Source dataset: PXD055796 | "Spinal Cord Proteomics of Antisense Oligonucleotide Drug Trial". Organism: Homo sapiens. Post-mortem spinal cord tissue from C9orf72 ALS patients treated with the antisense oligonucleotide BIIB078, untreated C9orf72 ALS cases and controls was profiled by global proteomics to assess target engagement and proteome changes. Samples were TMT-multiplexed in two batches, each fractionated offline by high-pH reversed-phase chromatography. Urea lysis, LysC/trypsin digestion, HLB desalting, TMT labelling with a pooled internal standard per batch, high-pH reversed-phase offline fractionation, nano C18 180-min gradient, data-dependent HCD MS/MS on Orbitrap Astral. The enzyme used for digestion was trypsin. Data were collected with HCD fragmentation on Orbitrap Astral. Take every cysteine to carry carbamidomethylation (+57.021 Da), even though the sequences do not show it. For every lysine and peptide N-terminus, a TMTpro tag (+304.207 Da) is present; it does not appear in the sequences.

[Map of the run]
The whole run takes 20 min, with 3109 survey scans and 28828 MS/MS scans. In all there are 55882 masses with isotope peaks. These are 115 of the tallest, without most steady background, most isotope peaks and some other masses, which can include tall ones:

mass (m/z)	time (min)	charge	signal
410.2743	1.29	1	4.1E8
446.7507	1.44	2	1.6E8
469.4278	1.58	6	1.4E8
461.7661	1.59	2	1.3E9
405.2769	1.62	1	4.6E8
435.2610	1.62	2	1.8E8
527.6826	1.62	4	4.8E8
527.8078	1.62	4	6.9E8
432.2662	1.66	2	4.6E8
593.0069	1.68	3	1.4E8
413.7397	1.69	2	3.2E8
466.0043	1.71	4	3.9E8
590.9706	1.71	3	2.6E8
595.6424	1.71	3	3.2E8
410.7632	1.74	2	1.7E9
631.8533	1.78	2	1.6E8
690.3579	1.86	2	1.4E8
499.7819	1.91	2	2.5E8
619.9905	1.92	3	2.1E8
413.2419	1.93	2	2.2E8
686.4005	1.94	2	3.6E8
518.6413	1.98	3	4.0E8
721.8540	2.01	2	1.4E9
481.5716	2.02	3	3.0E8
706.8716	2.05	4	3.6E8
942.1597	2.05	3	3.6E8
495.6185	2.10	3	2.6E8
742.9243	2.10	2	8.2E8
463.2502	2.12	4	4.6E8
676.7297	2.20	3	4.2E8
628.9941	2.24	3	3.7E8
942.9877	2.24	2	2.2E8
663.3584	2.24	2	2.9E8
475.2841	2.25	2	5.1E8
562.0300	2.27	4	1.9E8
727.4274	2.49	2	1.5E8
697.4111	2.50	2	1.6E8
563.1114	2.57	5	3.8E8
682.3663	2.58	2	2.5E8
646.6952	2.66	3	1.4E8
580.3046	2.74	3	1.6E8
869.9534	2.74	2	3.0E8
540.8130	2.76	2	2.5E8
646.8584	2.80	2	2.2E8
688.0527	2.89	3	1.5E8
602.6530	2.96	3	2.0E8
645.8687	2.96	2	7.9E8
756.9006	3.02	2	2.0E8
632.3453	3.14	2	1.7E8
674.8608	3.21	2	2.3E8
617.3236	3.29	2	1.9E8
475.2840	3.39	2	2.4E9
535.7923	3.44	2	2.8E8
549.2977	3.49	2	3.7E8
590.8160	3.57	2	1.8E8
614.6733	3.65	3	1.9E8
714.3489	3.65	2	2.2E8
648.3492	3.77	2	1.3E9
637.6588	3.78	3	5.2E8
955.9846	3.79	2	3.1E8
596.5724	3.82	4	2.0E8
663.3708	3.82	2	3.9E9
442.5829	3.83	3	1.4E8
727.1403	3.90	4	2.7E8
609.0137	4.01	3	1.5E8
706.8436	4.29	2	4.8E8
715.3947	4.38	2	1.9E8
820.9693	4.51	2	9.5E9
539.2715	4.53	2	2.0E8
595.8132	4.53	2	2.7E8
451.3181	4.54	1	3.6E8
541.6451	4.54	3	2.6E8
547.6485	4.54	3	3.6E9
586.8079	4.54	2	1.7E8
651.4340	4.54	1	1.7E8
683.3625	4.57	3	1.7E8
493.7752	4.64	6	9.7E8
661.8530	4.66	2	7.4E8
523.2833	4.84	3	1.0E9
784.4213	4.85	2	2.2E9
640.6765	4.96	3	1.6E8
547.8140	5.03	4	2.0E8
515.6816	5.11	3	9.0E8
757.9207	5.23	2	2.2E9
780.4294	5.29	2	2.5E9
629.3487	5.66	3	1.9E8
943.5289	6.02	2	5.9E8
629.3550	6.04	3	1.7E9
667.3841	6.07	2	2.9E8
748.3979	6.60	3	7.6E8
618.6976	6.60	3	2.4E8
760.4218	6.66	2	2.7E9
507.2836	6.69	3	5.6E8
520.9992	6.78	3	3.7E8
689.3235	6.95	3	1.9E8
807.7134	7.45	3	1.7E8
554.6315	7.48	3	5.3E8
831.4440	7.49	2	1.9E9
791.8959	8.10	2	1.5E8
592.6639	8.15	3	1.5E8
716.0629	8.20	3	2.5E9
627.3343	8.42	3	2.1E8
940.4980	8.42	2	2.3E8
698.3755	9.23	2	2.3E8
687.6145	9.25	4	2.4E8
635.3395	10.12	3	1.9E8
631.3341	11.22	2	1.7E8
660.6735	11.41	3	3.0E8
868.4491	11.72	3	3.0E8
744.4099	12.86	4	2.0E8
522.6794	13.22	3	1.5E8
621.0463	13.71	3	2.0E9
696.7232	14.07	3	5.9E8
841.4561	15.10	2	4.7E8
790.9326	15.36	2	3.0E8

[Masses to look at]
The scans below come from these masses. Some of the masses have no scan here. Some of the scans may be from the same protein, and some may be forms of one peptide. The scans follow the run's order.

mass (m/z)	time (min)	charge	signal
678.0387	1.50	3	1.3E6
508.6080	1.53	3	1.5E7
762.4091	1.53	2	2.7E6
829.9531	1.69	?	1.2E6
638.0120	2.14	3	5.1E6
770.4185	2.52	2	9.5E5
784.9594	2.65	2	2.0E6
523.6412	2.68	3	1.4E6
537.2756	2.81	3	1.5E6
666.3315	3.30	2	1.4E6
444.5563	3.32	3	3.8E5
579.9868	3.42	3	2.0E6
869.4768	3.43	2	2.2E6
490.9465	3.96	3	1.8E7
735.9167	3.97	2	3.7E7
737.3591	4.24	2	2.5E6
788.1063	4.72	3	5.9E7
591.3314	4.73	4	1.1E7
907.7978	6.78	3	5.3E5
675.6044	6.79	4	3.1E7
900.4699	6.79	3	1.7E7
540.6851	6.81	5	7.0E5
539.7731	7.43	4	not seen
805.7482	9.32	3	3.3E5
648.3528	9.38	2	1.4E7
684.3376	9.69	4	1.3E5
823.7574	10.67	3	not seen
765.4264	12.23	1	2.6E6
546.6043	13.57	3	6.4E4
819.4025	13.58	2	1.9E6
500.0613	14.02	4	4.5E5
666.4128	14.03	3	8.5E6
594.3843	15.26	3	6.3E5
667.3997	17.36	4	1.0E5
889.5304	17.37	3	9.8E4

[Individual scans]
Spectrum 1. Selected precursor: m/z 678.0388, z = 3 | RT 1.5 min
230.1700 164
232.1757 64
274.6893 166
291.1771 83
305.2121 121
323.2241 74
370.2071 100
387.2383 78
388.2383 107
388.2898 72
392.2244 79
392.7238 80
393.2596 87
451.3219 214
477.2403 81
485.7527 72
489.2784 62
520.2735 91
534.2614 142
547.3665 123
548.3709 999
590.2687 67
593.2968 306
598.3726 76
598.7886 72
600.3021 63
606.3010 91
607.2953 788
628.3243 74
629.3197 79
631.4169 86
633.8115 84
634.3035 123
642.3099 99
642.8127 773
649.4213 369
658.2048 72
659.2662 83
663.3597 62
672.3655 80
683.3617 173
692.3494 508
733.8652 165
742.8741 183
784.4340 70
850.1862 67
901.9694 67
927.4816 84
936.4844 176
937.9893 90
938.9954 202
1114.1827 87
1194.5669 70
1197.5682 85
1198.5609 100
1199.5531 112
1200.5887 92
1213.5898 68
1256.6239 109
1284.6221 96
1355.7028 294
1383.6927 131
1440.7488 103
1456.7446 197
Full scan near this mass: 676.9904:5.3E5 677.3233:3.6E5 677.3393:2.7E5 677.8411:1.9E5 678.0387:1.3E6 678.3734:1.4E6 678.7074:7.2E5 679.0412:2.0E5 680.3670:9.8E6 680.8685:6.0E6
Suggested sequence: HRGEGENEAVTPK
Probability correct: 99%
Not ruled out: none found
From: Reticulon-1 (RTN1, Q16799)
Annotation: y2^2 at 274.6893 | b2-NH3^2 at 291.1771 | tag ion at 305.2121 | b4^2 at 392.7238 | y1 at 451.3219 | b6-NH3^2 at 477.2403 | b6^2 at 485.7527 | b7-NH3^2 at 534.2614 | y2 at 548.3709 | b2 at 598.3726 | b8-NH3^2 at 598.7886 | b8^2 at 607.2953 | y3-H2O at 631.4169 | b9-H2O^2 at 633.8115 | b9-NH3^2 at 634.3035 | b9^2 at 642.8127 | y3 at 649.4213 | prec-NH3^3 at 672.3655 | b10^2 at 692.3494 | b11-H2O^2 at 733.8652 | b11^2 at 742.8741 | b4 at 784.4340 | b8 at 1213.5898 | a9 at 1256.6239 | b9 at 1284.6221 | a10 at 1355.7028 | b10 at 1383.6927

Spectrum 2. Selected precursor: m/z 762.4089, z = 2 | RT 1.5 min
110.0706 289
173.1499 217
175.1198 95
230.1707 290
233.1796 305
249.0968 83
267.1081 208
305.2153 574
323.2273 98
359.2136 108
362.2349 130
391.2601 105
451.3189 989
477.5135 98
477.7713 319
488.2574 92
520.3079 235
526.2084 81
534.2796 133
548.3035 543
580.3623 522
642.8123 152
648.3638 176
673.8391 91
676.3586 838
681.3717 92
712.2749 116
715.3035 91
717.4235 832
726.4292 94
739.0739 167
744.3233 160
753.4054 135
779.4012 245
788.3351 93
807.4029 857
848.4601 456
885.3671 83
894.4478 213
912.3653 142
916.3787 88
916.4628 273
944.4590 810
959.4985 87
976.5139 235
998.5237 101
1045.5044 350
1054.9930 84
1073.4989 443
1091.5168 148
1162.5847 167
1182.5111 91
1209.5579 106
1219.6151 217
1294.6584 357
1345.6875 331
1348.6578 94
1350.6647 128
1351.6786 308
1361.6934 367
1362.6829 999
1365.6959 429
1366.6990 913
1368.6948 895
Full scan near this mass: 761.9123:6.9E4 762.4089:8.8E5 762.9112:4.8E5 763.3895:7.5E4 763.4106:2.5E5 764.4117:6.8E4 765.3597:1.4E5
Suggested sequence: GGEQMHEK
Probability correct: 99%
Not ruled out: none found
From: Apelin receptor (APLNR, P35414)
Annotation: imm(H) at 110.0706 | internal HE-H2O at 249.0968 | internal HE at 267.1081 | tag ion at 305.2153 | b1 at 362.2349 | a2 at 391.2601 | y1 at 451.3189 | a3 at 520.3079 | internal EQMH at 526.2084 | b3 at 548.3035 | y2 at 580.3623 | a4 at 648.3638 | b4 at 676.3586 | y3 at 717.4235 | prec-H2O^2 at 753.4054 | a5 at 779.4012 | b5 at 807.4029 | y4 at 848.4601 | a6 at 916.4628 | b6 at 944.4590 | y5-NH3 at 959.4985 | y5 at 976.5139 | a7 at 1045.5044 | b7 at 1073.4989 | y7 at 1162.5847

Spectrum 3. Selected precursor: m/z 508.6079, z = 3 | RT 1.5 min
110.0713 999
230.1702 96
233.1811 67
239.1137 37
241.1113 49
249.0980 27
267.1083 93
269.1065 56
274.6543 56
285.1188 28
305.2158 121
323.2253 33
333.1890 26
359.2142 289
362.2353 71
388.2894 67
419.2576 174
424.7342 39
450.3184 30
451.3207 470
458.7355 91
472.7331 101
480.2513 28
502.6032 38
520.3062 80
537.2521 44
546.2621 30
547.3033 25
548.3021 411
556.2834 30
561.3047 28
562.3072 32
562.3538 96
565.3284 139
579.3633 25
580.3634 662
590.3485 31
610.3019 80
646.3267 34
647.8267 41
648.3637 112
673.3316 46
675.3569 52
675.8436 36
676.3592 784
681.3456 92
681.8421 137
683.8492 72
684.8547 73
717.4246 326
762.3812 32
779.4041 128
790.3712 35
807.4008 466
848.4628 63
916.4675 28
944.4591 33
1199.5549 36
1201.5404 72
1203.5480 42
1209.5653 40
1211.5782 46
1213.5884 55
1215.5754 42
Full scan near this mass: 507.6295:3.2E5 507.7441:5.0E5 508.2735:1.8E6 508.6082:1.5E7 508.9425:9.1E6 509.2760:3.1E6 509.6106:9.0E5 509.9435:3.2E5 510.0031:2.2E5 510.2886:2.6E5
The same neutral mass as scan 2, at another charge and at about the same time. The peaks in common include that scan's b3, b4, b5, b6, y1, y2, y3 and y4.
Suggested sequence: GGEQMHEK
Probability correct: 99%
Not ruled out: none found
From: Apelin receptor (APLNR, P35414)
Annotation: imm(H) at 110.0713 | internal HE-CO at 239.1137 | internal MH-CO at 241.1113 | internal HE-H2O at 249.0980 | internal HE at 267.1083 | internal MH at 269.1065 | tag ion at 305.2158 | y3^2 at 359.2142 | b1 at 362.2353 | b2 at 419.2576 | y4^2 at 424.7342 | y1 at 451.3207 | b6^2 at 472.7331 | y5-NH3^2 at 480.2513 | prec-H2O^3 at 502.6032 | a3 at 520.3062 | b7^2 at 537.2521 | b3 at 548.3021 | y2-H2O at 562.3538 | y2 at 580.3634 | a4 at 648.3637 | b4 at 676.3592 | y3 at 717.4246 | a5 at 779.4041 | b5-NH3 at 790.3712 | b5 at 807.4008 | y4 at 848.4628 | a6 at 916.4675 | b6 at 944.4591

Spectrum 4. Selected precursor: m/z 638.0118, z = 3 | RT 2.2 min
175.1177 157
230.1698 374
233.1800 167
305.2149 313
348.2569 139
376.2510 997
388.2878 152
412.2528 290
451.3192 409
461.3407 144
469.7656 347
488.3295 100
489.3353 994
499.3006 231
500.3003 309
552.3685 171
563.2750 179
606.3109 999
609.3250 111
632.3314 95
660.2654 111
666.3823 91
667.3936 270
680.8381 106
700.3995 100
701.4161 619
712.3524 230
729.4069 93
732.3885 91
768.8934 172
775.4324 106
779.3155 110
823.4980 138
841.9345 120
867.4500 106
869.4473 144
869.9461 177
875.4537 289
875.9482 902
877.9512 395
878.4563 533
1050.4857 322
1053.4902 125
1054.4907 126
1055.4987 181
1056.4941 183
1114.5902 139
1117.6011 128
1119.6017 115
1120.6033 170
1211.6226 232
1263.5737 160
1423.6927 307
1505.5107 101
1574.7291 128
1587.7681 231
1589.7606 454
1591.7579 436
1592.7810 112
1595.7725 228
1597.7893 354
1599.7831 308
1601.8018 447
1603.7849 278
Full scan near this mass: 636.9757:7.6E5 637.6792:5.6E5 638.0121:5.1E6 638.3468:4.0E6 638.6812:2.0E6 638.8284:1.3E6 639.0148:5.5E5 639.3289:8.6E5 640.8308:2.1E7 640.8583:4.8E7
Suggested sequence: ALPDSGEDRDTK
Probability correct: 99%
Not ruled out: none found
From: Striatin (STRN, O43815)
Annotation: tag ion at 305.2149 | a1 at 348.2569 | b1 at 376.2510 | y4^2 at 412.2528 | y1 at 451.3192 | a2 at 461.3407 | y5^2 at 469.7656 | b2 at 489.3353 | y2 at 552.3685 | y8^2 at 606.3109 | prec-NH3^3 at 632.3314 | y3 at 667.3936 | b10^2 at 680.8381 | b4 at 701.4161 | y10^2 at 712.3524 | y11^2 at 768.8934 | y4 at 823.4980 | y8 at 1211.6226 | y10 at 1423.6927

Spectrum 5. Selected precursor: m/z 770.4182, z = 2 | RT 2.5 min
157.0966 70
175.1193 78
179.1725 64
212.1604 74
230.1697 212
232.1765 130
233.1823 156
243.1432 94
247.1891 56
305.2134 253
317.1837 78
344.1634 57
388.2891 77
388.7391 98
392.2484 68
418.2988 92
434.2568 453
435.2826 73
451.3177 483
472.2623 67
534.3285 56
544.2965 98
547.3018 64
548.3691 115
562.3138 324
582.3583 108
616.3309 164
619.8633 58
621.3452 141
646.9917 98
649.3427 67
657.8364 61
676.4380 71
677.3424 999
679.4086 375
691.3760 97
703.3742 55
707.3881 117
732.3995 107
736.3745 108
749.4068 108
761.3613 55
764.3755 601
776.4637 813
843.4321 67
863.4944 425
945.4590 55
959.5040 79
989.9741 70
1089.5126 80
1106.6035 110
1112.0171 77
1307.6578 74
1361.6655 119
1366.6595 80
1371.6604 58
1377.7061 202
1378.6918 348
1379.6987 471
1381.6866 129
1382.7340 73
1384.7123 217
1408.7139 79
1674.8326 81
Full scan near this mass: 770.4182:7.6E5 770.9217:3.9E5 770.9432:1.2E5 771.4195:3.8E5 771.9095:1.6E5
Suggested sequence: EQDSPPMK
Probability correct: 99%
Not ruled out: none found
From: Reticulon-1 (RTN1, Q16799)
Annotation: tag ion at 305.2134 | y4^2 at 388.7391 | b1 at 434.2568 | y1 at 451.3177 | a2 at 534.3285 | b2-H2O at 544.2965 | b2 at 562.3138 | y2 at 582.3583 | a3 at 649.3427 | b3 at 677.3424 | y3 at 679.4086 | a4 at 736.3745 | b4 at 764.3755 | y4 at 776.4637 | y5 at 863.4944 | b7 at 1089.5126

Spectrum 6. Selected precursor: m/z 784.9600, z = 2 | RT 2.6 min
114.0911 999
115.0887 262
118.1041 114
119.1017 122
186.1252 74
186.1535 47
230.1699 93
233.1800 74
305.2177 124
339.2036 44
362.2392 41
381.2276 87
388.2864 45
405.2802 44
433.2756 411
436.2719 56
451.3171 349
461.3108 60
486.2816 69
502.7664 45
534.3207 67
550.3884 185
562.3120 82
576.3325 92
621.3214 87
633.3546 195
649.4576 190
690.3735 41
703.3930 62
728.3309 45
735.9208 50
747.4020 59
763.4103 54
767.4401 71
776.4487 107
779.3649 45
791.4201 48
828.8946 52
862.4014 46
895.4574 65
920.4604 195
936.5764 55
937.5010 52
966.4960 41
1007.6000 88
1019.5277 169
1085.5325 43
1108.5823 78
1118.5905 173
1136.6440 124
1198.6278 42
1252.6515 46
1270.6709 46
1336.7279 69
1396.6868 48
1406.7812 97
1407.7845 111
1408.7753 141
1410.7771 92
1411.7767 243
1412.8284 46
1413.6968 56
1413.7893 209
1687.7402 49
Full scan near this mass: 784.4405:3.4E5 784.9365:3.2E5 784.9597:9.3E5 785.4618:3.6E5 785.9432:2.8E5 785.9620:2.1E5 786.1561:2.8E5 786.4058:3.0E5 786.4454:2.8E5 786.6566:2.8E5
Suggested sequence: QEAGTEVVK
Probability correct: 99%
Not ruled out: none found
From: Malate dehydrogenase, mitochondrial (MDH2, P40926)
Annotation: a1 at 405.2802 | b1 at 433.2756 | y1 at 451.3171 | a2 at 534.3207 | y2 at 550.3884 | b2 at 562.3120 | b3 at 633.3546 | y3 at 649.4576 | b4 at 690.3735 | prec-NH3^2 at 776.4487 | b5 at 791.4201 | b6 at 920.4604 | y6 at 936.5764 | y7 at 1007.6000 | b7 at 1019.5277 | b8 at 1118.5905 | y8 at 1136.6440

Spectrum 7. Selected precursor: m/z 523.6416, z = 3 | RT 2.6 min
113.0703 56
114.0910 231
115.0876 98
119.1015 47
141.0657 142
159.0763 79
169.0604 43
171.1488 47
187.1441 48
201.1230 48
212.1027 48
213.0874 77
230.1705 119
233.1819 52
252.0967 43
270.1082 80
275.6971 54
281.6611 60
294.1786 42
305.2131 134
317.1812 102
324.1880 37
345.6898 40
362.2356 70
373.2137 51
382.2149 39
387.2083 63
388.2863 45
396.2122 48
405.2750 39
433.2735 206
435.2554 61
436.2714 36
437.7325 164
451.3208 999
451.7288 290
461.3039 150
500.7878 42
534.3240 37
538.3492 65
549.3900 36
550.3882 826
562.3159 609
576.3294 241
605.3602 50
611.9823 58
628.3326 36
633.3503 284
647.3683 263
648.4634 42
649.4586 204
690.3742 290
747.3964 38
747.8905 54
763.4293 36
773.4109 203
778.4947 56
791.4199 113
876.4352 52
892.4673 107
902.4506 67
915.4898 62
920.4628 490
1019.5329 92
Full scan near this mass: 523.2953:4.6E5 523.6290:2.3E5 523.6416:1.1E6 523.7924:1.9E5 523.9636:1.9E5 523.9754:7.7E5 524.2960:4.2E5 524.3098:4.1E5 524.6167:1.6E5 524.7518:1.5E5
Same neutral mass as scan 6, in a different charge state and at about the same time. Shared peaks include scan 6's b3, b4, b5, b6, b7, y1, y2 and y3.
Suggested sequence: QEAGTEVVK
Probability correct: 99%
Not ruled out: none found
From: Malate dehydrogenase, mitochondrial (MDH2, P40926)
Annotation: internal GT-H2O at 141.0657 | internal GT at 159.0763 | y2^2 at 275.6971 | tag ion at 305.2131 | a1 at 405.2750 | b1 at 433.2735 | y1 at 451.3208 | a2 at 534.3240 | y2 at 550.3882 | b2 at 562.3159 | a3 at 605.3602 | b3 at 633.3503 | y3 at 649.4586 | b4 at 690.3742 | a5 at 763.4293 | b5-H2O at 773.4109 | y4 at 778.4947 | b5 at 791.4199 | a6 at 892.4673 | b6-H2O at 902.4506 | b6 at 920.4628 | b7 at 1019.5329

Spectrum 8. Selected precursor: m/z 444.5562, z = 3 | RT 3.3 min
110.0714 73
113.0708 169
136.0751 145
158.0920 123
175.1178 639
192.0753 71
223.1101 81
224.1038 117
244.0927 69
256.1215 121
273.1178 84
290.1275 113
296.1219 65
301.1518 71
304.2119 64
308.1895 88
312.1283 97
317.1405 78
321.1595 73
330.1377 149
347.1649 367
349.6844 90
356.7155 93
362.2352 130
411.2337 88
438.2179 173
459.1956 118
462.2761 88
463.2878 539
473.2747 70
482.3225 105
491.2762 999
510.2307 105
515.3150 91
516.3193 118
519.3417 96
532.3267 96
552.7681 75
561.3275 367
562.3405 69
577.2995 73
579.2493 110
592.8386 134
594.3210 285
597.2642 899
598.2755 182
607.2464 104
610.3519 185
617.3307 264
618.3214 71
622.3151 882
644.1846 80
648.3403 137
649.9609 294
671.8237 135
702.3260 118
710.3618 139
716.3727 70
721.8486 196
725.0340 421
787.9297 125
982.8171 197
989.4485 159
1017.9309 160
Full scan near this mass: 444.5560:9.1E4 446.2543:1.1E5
Suggested sequence: GEMLSYGDR
Probability correct: 99%
Not ruled out: none found
From: Queuosine 5'-phosphate N-glycosylase/hydrolase (QNG1, Q5T6V5)
Annotation: imm(Y) at 136.0751 | y1-NH3 at 158.0920 | y1 at 175.1178 | y2-NH3 at 273.1178 | y5-H2O^2 at 290.1275 | y3-NH3 at 330.1377 | y3 at 347.1649 | b1 at 362.2352 | a2 at 463.2878 | b2 at 491.2762 | y4 at 510.2307 | y5-H2O at 579.2493 | a3 at 594.3210 | y5 at 597.2642 | b3 at 622.3151

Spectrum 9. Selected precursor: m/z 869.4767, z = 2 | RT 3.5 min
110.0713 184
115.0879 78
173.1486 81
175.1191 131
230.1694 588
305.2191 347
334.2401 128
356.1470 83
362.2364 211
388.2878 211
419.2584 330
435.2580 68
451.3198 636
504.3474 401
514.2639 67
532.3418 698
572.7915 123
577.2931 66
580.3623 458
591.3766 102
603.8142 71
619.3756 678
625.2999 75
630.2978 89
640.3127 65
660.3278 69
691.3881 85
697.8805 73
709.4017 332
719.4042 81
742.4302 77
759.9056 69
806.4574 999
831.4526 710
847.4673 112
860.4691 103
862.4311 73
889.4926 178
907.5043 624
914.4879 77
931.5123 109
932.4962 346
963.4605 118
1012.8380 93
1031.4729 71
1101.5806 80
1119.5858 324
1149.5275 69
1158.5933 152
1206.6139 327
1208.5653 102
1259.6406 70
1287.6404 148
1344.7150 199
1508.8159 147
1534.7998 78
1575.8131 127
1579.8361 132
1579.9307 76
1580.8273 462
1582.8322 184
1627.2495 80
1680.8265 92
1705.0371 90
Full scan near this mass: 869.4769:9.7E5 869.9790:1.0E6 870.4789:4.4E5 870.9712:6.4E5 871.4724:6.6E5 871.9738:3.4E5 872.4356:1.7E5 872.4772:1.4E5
Suggested sequence: GGLSPDTPEEK
Probability correct: 99%
Not ruled out: none found
From: Heterogeneous nuclear ribonucleoprotein D0 (HNRNPD, Q14103)
Annotation: a1 at 334.2401 | internal PEE at 356.1470 | b1 at 362.2364 | b2 at 419.2584 | y1 at 451.3198 | a3 at 504.3474 | b3 at 532.3418 | y2 at 580.3623 | a4 at 591.3766 | y8^2 at 603.8142 | b4 at 619.3756 | y3-H2O at 691.3881 | y3 at 709.4017 | y4 at 806.4574 | b6 at 831.4526 | prec-H2O^2 at 860.4691 | y5-H2O at 889.4926 | y5 at 907.5043 | b7-H2O at 914.4879 | b7 at 932.4962 | y7-H2O at 1101.5806 | y7 at 1119.5858 | b9 at 1158.5933 | y8 at 1206.6139 | a10 at 1259.6406 | b10 at 1287.6404

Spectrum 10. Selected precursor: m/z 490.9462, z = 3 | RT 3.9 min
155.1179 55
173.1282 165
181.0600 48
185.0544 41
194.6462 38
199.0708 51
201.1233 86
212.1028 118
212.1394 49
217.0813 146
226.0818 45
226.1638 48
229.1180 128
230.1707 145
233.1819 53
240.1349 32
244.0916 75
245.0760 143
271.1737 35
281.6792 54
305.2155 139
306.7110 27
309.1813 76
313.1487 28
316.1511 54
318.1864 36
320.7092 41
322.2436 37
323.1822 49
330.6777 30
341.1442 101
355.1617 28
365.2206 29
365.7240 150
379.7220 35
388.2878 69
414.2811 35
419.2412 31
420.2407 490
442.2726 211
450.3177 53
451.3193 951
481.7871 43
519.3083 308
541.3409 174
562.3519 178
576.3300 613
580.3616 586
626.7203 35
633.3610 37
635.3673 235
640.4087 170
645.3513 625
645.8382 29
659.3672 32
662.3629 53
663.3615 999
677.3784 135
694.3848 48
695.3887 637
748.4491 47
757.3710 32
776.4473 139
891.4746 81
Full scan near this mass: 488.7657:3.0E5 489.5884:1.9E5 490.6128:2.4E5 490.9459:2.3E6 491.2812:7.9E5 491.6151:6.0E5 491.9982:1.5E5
Suggested sequence: DVGSLDEK
Probability correct: 99%
Not ruled out: none found
From: Protein S100-A13 (S100A13, Q99584)
Annotation: internal SL-CO at 173.1282 | internal SL at 201.1233 | internal DE-CO at 217.0813 | y1^2 at 226.1638 | internal LD at 229.1180 | internal DE at 245.0760 | y2-H2O^2 at 281.6792 | tag ion at 305.2155 | internal SLD at 316.1511 | b1 at 420.2407 | y1 at 451.3193 | b2 at 519.3083 | y2-H2O at 562.3519 | b3 at 576.3300 | y2 at 580.3616 | a4 at 635.3673 | b4-H2O at 645.3513 | b4 at 663.3615 | y3-H2O at 677.3784 | y3 at 695.3887 | a5 at 748.4491 | b5 at 776.4473 | b6 at 891.4746

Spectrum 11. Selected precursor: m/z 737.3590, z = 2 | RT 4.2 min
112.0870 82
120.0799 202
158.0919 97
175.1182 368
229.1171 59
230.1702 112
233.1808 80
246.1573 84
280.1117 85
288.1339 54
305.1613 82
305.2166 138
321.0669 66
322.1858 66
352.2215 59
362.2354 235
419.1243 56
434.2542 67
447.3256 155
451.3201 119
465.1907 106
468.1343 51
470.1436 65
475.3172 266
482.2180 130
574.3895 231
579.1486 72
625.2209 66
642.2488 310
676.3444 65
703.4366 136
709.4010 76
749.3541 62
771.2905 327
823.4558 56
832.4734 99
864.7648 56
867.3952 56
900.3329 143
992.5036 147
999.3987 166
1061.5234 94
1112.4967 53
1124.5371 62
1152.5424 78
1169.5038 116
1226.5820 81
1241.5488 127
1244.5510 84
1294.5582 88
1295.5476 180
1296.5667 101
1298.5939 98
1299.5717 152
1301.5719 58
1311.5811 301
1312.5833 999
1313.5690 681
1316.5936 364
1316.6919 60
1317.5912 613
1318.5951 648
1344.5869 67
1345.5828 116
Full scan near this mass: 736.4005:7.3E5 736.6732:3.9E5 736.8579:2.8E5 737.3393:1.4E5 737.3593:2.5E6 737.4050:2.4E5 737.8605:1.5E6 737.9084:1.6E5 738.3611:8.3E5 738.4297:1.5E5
Suggested sequence: GIVEECCFR
Probability correct: 99%
Not ruled out: none found
From: Insulin-like growth factor 2 (IGF2, P01344)
Annotation: imm(R-NH3) at 112.0870 | imm(F) at 120.0799 | y1-NH3 at 158.0919 | y1 at 175.1182 | y2-NH3 at 305.1613 | tag ion at 305.2166 | y2 at 322.1858 | b1 at 362.2354 | internal EEC at 419.1243 | a2 at 447.3256 | y3-NH3 at 465.1907 | internal CCF at 468.1343 | b2 at 475.3172 | y3 at 482.2180 | b3 at 574.3895 | y4-NH3 at 625.2209 | y4 at 642.2488 | b4 at 703.4366 | y5 at 771.2905 | b5 at 832.4734 | y6 at 900.3329 | b6 at 992.5036 | y7 at 999.3987 | y8 at 1112.4967 | a7 at 1124.5371 | b7 at 1152.5424

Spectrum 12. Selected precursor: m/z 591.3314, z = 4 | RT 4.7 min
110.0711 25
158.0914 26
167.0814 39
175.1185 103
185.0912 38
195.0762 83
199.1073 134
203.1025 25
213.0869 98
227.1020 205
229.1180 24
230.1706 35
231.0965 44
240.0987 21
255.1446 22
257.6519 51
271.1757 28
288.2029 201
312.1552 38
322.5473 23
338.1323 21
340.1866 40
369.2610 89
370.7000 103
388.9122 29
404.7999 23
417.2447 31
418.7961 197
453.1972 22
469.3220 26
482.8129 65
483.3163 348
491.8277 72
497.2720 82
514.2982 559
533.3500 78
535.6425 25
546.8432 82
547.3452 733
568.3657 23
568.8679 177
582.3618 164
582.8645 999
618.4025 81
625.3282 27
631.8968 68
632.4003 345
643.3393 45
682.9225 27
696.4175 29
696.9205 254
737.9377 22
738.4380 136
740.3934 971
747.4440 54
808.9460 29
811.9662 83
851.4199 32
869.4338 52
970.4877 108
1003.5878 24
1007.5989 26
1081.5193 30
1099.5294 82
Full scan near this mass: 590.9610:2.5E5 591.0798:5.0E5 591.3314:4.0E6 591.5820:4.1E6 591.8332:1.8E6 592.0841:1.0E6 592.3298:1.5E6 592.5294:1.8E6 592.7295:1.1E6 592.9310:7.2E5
Suggested sequence: KVEQAVETEPEPELR
Probability correct: 99%
Not ruled out: none found
From: Apolipoprotein E (APOE, P02649)
Annotation: y1-NH3 at 158.0914 | y1 at 175.1185 | internal EP-CO at 199.1073 | internal ET-CO at 203.1025 | internal ET-H2O at 213.0869 | internal EP at 227.1020 | internal VE at 229.1180 | internal ET at 231.0965 | y4^2 at 257.6519 | y2-NH3 at 271.1757 | y2 at 288.2029 | internal PEL at 340.1866 | b1^2 at 369.2610 | y6^2 at 370.7000 | y3 at 417.2447 | b2^2 at 418.7961 | internal EPEP at 453.1972 | b3^2 at 483.3163 | y4-NH3 at 497.2720 | y4 at 514.2982 | b4^2 at 547.3452 | b5^2 at 582.8645 | y5-H2O at 625.3282 | b6^2 at 632.4003 | y5 at 643.3393 | b7^2 at 696.9205 | b8-H2O^2 at 738.4380 | y6 at 740.3934 | b8^2 at 747.4440 | b9^2 at 811.9662 | y7-H2O at 851.4199 | y7 at 869.4338 | y8 at 970.4877 | y9-H2O at 1081.5193 | y9 at 1099.5294

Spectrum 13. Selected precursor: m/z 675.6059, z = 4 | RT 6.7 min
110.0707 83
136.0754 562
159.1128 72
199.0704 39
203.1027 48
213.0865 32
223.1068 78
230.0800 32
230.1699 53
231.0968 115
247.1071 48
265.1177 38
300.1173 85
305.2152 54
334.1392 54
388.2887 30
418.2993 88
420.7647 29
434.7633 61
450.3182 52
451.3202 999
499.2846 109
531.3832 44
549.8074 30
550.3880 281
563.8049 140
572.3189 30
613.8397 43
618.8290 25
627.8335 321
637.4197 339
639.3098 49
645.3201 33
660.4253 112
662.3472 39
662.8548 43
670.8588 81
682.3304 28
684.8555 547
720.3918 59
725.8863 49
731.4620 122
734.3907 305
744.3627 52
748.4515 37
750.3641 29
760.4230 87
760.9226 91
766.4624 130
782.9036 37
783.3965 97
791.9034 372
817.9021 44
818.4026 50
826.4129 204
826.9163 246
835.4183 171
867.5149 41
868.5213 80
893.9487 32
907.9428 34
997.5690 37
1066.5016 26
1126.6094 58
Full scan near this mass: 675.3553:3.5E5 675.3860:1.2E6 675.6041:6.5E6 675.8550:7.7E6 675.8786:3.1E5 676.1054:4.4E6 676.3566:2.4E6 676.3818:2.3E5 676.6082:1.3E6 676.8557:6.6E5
Suggested sequence: LLEAHEEQNVDSYTESVK
Probability correct: 99%
Not ruled out: none found
From: Alpha-soluble NSF attachment protein (NAPA, P54920)
Annotation: imm(H) at 110.0707 | imm(Y) at 136.0754 | internal TE-CO at 203.1027 | internal TE-H2O at 213.0865 | internal TE at 231.0968 | internal YT-H2O at 247.1071 | internal YT at 265.1177 | tag ion at 305.2152 | b1 at 418.2993 | b5^2 at 434.7633 | y1 at 451.3202 | b6^2 at 499.2846 | b2 at 531.3832 | y2 at 550.3880 | b7^2 at 563.8049 | b8-H2O^2 at 618.8290 | b8^2 at 627.8335 | y3 at 637.4197 | b3 at 660.4253 | b9^2 at 684.8555 | b4 at 731.4620 | b10^2 at 734.3907 | y4-H2O at 748.4515 | y4 at 766.4624 | b11-H2O^2 at 782.9036 | b11-NH3^2 at 783.3965 | b11^2 at 791.9034 | b12-H2O^2 at 826.4129 | b12-NH3^2 at 826.9163 | b12^2 at 835.4183 | y5 at 867.5149 | b5 at 868.5213 | b13-H2O^2 at 907.9428 | b6 at 997.5690 | b16-H2O^2 at 1066.5016 | b7 at 1126.6094

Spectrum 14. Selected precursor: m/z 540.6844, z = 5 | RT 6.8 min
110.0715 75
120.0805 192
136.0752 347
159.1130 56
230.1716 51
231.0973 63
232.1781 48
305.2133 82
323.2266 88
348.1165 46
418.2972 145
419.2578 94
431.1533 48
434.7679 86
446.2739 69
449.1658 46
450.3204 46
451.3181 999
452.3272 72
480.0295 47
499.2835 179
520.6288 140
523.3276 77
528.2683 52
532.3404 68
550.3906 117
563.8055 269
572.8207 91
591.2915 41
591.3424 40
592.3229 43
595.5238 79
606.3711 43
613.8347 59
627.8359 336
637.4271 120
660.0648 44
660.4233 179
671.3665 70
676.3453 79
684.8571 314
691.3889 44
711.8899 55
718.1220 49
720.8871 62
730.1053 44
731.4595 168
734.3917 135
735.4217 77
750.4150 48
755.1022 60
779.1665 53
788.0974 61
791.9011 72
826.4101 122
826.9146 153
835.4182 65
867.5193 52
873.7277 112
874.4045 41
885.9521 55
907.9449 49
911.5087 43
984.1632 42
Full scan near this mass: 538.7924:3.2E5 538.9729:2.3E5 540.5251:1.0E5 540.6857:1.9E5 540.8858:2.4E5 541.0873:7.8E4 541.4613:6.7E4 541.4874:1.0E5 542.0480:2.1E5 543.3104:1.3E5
The same neutral mass as scan 13, at another charge and at about the same time. Recurring here: scan 13's b9^2, b10^2, b11^2, b12^2, y1, y2, y3 and y5.
Suggested sequence: LLEAHEEQNVDSYTESVK
Probability correct: 99%
Not ruled out: none found
From: Alpha-soluble NSF attachment protein (NAPA, P54920)
Annotation: imm(H) at 110.0715 | imm(Y) at 136.0752 | internal TE at 231.0973 | tag ion at 305.2133 | b1 at 418.2972 | b5^2 at 434.7679 | y1 at 451.3181 | b6^2 at 499.2835 | y2 at 550.3906 | b7^2 at 563.8055 | b8^2 at 627.8359 | y3 at 637.4271 | b3 at 660.4233 | b9-NH3^2 at 676.3453 | b9^2 at 684.8571 | b4 at 731.4595 | b10^2 at 734.3917 | b11^2 at 791.9011 | b12-H2O^2 at 826.4101 | b12-NH3^2 at 826.9146 | b12^2 at 835.4182 | y5 at 867.5193 | b13-H2O^2 at 907.9449

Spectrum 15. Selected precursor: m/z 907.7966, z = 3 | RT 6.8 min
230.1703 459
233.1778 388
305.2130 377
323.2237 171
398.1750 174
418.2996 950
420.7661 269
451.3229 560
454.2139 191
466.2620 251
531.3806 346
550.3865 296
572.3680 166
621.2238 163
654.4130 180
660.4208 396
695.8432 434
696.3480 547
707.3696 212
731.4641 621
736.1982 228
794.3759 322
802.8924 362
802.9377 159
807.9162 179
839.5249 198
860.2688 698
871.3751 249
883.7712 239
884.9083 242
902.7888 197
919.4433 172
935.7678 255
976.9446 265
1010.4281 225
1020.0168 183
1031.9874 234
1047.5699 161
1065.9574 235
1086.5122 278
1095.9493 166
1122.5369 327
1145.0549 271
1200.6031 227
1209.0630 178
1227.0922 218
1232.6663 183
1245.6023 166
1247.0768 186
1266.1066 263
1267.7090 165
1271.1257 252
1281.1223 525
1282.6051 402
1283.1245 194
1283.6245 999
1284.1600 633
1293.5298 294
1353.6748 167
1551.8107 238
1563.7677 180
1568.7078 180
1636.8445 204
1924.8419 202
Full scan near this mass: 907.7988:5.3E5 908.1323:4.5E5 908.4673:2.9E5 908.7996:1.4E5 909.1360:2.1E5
Suggested sequence: LLEAHEEQNVDSYTESVK and a sodium ion in place of a proton (+21.982 Da), position not fixed by the fragments
Probability correct: 40%
Not ruled out: none found
From: Alpha-soluble NSF attachment protein (NAPA, P54920), if the peptide is right
Annotation: tag ion at 305.2130 | b1 at 418.2996 | y1 at 451.3229 | b2 at 531.3806 | y2 at 550.3865 | b3 at 660.4208 | b4 at 731.4641 | b11-NH3^2 at 794.3759 | b11^2 at 802.8924 | b13-NH3^2 at 919.4433 | b16^2 at 1086.5122 | y9 at 1353.6748

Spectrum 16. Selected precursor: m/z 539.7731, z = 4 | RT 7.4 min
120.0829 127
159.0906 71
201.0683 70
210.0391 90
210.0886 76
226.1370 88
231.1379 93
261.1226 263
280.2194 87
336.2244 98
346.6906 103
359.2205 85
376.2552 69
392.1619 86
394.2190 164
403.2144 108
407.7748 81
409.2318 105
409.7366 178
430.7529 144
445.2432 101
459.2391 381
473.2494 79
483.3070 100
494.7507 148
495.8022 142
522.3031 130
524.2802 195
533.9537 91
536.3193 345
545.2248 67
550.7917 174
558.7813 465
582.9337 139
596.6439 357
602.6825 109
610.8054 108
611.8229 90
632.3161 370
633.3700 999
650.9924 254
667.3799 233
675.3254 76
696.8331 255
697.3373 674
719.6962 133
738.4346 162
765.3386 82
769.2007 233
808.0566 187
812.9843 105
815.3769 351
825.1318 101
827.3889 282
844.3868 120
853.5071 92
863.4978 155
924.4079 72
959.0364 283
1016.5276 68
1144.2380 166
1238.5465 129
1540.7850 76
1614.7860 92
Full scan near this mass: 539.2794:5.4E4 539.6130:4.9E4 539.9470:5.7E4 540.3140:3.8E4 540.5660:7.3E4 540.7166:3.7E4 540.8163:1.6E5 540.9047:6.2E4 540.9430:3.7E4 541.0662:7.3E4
Suggested sequence: DRDPEAQFEMPYVVR
Probability correct: 99%
Not ruled out: none found
From: Protein arginine N-methyltransferase 5 (PRMT5, O14744)
Annotation: imm(F) at 120.0829 | internal MPY at 392.1619 | b5^2 at 459.2391 | b6^2 at 494.7507 | y4 at 536.3193 | b7^2 at 558.7813 | b8^2 at 632.3161 | y5 at 633.3700 | b9^2 at 696.8331

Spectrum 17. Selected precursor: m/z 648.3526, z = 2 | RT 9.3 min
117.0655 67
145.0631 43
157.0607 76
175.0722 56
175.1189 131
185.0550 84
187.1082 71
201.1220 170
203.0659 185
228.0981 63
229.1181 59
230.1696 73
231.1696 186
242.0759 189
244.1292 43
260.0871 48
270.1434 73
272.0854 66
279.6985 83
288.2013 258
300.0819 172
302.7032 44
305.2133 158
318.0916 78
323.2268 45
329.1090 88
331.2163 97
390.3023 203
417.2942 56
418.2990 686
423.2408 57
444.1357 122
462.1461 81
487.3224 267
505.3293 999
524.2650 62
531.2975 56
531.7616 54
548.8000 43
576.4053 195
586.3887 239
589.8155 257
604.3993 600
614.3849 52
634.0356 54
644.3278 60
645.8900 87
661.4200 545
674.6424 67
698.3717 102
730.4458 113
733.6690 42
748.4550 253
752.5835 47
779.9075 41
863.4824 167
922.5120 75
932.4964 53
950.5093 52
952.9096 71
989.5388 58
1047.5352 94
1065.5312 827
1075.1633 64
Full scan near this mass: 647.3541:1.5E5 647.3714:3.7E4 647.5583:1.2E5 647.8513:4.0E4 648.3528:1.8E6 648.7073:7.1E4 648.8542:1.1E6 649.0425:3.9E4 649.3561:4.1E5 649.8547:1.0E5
Suggested sequence: ISVGSDSDLV
Probability correct: 99%
Not ruled out: none found
From: Dihydropyrimidinase-related protein 3 (DPYSL3, Q14195)
Annotation: internal SD-CO at 175.0722 | internal SD-H2O at 185.0550 | internal SV at 187.1082 | internal DL-CO at 201.1220 | internal SD at 203.0659 | internal DL at 229.1181 | y2 at 231.1696 | internal GSD-H2O at 242.0759 | internal SVG at 244.1292 | internal GSD at 260.0871 | internal DSD-H2O at 300.0819 | tag ion at 305.2133 | internal DSD at 318.0916 | a1 at 390.3023 | b1 at 418.2990 | b2-H2O at 487.3224 | b2 at 505.3293 | a3 at 576.4053 | b3-H2O at 586.3887 | b3 at 604.3993 | b4 at 661.4200 | b5-H2O at 730.4458 | b5 at 748.4550 | b6 at 863.4824 | a7 at 922.5120 | b7-H2O at 932.4964 | b7 at 950.5093 | b8-H2O at 1047.5352 | b8 at 1065.5312

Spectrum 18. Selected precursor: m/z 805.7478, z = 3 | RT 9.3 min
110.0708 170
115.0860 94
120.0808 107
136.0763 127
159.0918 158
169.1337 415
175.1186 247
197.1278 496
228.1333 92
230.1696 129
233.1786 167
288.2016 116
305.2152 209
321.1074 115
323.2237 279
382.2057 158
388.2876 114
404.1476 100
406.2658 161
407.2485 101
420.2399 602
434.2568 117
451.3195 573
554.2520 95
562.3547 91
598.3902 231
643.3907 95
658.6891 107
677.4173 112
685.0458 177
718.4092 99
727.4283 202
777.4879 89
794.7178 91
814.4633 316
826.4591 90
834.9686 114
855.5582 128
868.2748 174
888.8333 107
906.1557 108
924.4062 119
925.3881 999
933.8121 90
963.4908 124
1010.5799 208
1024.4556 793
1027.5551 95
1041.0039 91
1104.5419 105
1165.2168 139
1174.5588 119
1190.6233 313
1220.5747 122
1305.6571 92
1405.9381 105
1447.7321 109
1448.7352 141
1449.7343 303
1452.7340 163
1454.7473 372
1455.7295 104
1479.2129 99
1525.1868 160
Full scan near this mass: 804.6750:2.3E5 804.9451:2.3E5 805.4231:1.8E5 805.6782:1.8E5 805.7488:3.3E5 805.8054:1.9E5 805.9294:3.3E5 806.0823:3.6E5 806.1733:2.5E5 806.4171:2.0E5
Suggested sequence: ESCEDVPVANPVSEFK
Probability correct: 99%
Not ruled out: none found
From: Serine/threonine-protein kinase Nek4 (NEK4, P51957)
Annotation: imm(F) at 120.0808 | tag ion at 305.2152 | internal PVAN at 382.2057 | a1 at 406.2658 | b1 at 434.2568 | y1 at 451.3195 | y2 at 598.3902 | y3 at 727.4283 | y4 at 814.4633 | b5 at 925.3881 | y6 at 1010.5799 | b6 at 1024.4556 | b8 at 1220.5747

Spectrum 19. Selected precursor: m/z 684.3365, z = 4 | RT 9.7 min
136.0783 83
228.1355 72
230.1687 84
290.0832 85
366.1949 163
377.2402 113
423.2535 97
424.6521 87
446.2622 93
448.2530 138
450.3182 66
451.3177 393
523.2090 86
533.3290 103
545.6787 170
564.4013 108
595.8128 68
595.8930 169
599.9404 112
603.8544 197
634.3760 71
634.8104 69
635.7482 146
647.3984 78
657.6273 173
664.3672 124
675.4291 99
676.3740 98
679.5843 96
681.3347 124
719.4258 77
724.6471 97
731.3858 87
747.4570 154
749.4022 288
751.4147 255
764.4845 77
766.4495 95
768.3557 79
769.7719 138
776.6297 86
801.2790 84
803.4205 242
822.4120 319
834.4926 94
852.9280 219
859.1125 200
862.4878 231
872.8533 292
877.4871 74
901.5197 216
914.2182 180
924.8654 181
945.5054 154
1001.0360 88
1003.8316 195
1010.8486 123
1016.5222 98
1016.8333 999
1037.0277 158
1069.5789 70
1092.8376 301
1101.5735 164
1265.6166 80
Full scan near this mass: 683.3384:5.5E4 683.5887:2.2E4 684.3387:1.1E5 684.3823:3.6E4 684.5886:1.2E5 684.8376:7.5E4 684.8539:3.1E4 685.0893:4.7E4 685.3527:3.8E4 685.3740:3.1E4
Suggested sequence: VEESLMNCAQNETCEALK
Probability correct: 90%
Not ruled out: none found
From: Nesprin-1 (SYNE1, Q8NF91)
Annotation: y1 at 451.3177 | b2 at 533.3290 | y2 at 564.4013 | a3 at 634.3760 | b4-H2O at 731.3858 | y4-NH3 at 747.4570 | b4 at 749.4022 | y4 at 764.4845 | a5 at 834.4926 | b5 at 862.4878

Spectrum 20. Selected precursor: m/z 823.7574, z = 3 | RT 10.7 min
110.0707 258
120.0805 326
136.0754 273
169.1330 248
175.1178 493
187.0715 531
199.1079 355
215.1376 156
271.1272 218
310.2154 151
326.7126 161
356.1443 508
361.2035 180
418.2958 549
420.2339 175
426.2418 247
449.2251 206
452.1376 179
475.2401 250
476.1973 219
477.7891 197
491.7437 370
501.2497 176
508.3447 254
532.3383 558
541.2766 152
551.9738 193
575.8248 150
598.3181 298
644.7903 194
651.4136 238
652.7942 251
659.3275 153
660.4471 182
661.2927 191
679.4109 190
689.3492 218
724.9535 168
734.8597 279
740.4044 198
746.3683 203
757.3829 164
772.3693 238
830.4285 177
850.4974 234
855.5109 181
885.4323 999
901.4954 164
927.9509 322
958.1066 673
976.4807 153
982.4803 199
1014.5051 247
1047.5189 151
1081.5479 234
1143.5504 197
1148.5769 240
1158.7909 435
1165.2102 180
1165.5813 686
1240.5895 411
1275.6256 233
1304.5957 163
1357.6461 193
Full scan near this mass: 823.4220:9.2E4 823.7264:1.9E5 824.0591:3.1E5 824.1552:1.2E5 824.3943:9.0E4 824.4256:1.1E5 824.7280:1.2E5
Suggested sequence: QYSSDPVIEVAETCQLAVR
Probability correct: 90%
Not ruled out: none found
From: Deoxyhypusine hydroxylase (DOHH, Q9BU89)
Annotation: imm(Y) at 136.0754 | y1 at 175.1178 | b5 at 885.4323 | y8 at 976.4807 | b6 at 982.4803 | y9 at 1047.5189 | b7 at 1081.5479 | y11 at 1275.6256

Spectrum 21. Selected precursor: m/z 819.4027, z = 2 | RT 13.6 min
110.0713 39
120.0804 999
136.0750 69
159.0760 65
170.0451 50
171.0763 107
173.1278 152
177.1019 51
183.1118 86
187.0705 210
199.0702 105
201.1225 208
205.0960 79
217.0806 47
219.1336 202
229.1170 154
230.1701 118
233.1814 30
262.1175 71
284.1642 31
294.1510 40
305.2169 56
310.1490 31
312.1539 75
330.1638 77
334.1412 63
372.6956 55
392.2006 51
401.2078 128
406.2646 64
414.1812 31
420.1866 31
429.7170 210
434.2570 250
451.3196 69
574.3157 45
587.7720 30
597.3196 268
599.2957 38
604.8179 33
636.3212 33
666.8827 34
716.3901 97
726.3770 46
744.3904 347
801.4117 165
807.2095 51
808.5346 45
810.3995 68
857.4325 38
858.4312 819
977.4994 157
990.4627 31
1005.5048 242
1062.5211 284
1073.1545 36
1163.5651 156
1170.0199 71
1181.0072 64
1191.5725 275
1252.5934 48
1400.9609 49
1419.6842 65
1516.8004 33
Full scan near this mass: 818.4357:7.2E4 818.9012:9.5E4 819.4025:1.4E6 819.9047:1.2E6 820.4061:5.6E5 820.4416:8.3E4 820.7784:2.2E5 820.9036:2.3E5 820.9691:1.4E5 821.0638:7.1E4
Suggested sequence: EYFGGFGEVESI
Probability correct: 99%
Not ruled out: none found
From: Heterogeneous nuclear ribonucleoprotein D0 (HNRNPD, Q14103)
Annotation: imm(F) at 120.0804 | imm(Y) at 136.0750 | internal GE-CO at 159.0760 | internal FG-CO at 177.1019 | internal GE at 187.0705 | internal ES-H2O at 199.0702 | y2-H2O at 201.1225 | internal FG at 205.0960 | internal ES at 217.0806 | y2 at 219.1336 | internal EV at 229.1170 | internal FGG at 262.1175 | tag ion at 305.2169 | y3-H2O at 330.1638 | internal FGE at 334.1412 | a1 at 406.2646 | b1 at 434.2570 | b2 at 597.3196 | a3 at 716.3901 | b3-H2O at 726.3770 | b3 at 744.3904 | b4 at 801.4117 | prec-H2O^2 at 810.3995 | b5 at 858.4312 | a6 at 977.4994 | b6 at 1005.5048 | b7 at 1062.5211 | a8 at 1163.5651 | b8 at 1191.5725 | b10 at 1419.6842

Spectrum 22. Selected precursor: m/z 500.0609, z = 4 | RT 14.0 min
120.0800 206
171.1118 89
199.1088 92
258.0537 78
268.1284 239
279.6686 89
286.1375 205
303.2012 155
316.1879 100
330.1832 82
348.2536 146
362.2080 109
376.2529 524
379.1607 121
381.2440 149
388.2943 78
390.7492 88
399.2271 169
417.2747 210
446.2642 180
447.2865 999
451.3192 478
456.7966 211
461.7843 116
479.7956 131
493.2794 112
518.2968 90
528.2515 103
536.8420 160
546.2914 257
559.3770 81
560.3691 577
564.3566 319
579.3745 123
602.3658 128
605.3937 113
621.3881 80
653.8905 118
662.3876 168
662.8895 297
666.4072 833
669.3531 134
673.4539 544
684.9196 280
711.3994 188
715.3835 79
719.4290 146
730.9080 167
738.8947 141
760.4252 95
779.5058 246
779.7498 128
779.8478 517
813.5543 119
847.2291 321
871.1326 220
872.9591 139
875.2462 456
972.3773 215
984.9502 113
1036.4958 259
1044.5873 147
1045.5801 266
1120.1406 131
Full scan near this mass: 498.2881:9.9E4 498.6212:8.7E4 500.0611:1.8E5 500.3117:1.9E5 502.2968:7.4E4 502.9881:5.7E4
Suggested sequence: AAILPTSIFLTNK
Probability correct: 99%
Not ruled out: none found
From: Protein arginine N-methyltransferase 5 (PRMT5, O14744)
Annotation: imm(F) at 120.0800 | internal PTS-H2O at 268.1284 | internal PTS at 286.1375 | a1 at 348.2536 | internal FLT at 362.2080 | b1 at 376.2529 | y4-H2O^2 at 381.2440 | b2 at 447.2865 | y1 at 451.3192 | internal PTSIF at 546.2914 | b3 at 560.3691 | y9-H2O^2 at 653.8905 | y9^2 at 662.8895 | y3 at 666.4072 | b4 at 673.4539 | y10^2 at 719.4290

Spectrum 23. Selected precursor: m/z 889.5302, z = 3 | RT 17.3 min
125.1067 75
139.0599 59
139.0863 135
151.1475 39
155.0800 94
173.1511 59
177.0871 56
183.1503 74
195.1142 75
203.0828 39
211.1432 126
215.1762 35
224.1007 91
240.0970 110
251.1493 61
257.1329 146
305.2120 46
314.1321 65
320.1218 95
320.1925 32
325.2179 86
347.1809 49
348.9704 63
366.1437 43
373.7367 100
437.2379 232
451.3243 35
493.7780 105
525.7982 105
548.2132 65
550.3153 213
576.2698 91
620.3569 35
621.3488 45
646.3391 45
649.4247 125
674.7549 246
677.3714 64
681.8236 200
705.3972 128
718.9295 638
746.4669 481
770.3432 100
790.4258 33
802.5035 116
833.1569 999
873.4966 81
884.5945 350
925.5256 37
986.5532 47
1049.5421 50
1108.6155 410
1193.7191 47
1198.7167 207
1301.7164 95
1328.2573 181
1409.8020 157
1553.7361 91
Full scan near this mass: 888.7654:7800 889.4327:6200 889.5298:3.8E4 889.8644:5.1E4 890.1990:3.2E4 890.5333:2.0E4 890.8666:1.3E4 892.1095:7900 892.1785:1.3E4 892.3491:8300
Suggested sequence: YYELLLVNPIWLVPPTK
Probability correct: 90%
Not ruled out: none found
From: Chloride channel CLIC-like protein 1 (CLCC1, Q96S66)
Annotation: y3^2 at 325.2179 | y4^2 at 373.7367 | y1 at 451.3243 | y3 at 649.4247 | y4 at 746.4669 | b5 at 986.5532 | b7 at 1198.7167 | b9 at 1409.8020

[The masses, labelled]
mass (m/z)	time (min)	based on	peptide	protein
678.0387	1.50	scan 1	HRGEGENEAVTPK	RTN1
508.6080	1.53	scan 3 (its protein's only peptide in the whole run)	GGEQMHEK	APLNR (rests on one peptide)
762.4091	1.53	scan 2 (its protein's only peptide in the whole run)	GGEQMHEK	APLNR (rests on one peptide)
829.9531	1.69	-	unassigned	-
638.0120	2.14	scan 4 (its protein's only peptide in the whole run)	ALPDSGEDRDTK	STRN (rests on one peptide)
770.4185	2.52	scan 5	EQDSPPMK	RTN1
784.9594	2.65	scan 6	QEAGTEVVK	MDH2
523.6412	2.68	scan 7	QEAGTEVVK	MDH2
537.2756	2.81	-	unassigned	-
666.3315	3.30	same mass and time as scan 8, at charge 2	GEMLSYGDR	QNG1
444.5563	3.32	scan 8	GEMLSYGDR	QNG1
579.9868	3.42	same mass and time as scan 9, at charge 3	GGLSPDTPEEK	HNRNPD
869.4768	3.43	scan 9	GGLSPDTPEEK	HNRNPD
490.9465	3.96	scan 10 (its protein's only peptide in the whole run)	DVGSLDEK	S100A13 (rests on one peptide)
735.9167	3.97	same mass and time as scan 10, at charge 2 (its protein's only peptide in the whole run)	DVGSLDEK	S100A13 (rests on one peptide)
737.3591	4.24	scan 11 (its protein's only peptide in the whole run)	GIVEECCFR	IGF2 (rests on one peptide)
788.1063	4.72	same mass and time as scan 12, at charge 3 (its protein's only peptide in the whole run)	KVEQAVETEPEPELR	APOE (rests on one peptide)
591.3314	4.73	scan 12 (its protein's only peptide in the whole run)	KVEQAVETEPEPELR	APOE (rests on one peptide)
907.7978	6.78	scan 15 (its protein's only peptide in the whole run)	LLEAHEEQNVDSYTESVK plus a sodium ion in place of a proton (+21.982 Da), site not determined (only a guess)	NAPA, if the peptide is right (rests on one peptide)
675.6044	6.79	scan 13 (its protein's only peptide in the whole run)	LLEAHEEQNVDSYTESVK	NAPA (rests on one peptide)
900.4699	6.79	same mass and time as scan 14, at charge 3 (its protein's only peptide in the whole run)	LLEAHEEQNVDSYTESVK	NAPA (rests on one peptide)
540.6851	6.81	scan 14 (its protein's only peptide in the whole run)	LLEAHEEQNVDSYTESVK	NAPA (rests on one peptide)
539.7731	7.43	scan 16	DRDPEAQFEMPYVVR	PRMT5
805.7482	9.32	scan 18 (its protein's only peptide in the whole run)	ESCEDVPVANPVSEFK	NEK4 (rests on one peptide)
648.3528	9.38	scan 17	ISVGSDSDLV	DPYSL3
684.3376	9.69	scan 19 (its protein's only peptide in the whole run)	VEESLMNCAQNETCEALK	SYNE1 (rests on one peptide)
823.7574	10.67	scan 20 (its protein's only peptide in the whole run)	QYSSDPVIEVAETCQLAVR	DOHH (rests on one peptide)
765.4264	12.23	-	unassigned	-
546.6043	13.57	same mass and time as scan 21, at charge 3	EYFGGFGEVESI	HNRNPD
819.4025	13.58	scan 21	EYFGGFGEVESI	HNRNPD
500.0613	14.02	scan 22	AAILPTSIFLTNK	PRMT5
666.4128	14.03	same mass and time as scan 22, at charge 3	AAILPTSIFLTNK	PRMT5
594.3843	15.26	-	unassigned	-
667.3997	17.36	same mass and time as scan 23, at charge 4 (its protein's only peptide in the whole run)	YYELLLVNPIWLVPPTK	CLCC1 (rests on one peptide)
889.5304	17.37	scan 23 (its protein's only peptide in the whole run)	YYELLLVNPIWLVPPTK	CLCC1 (rests on one peptide)

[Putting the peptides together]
- Scans 1 and 5: 2 peptides of Reticulon-1 (RTN1, Q16799). These scans cover residues 24-36 and 484-491 of its 776 residues.
- Scans 9 and 21: 2 peptides of Heterogeneous nuclear ribonucleoprotein D0 (HNRNPD, Q14103). These scans cover residues 187-197 and 200-211 of its 355 residues.
- Scans 16 and 22: 2 peptides of Protein arginine N-methyltransferase 5 (PRMT5, O14744). These scans cover residues 228-240 and 491-505 of its 637 residues.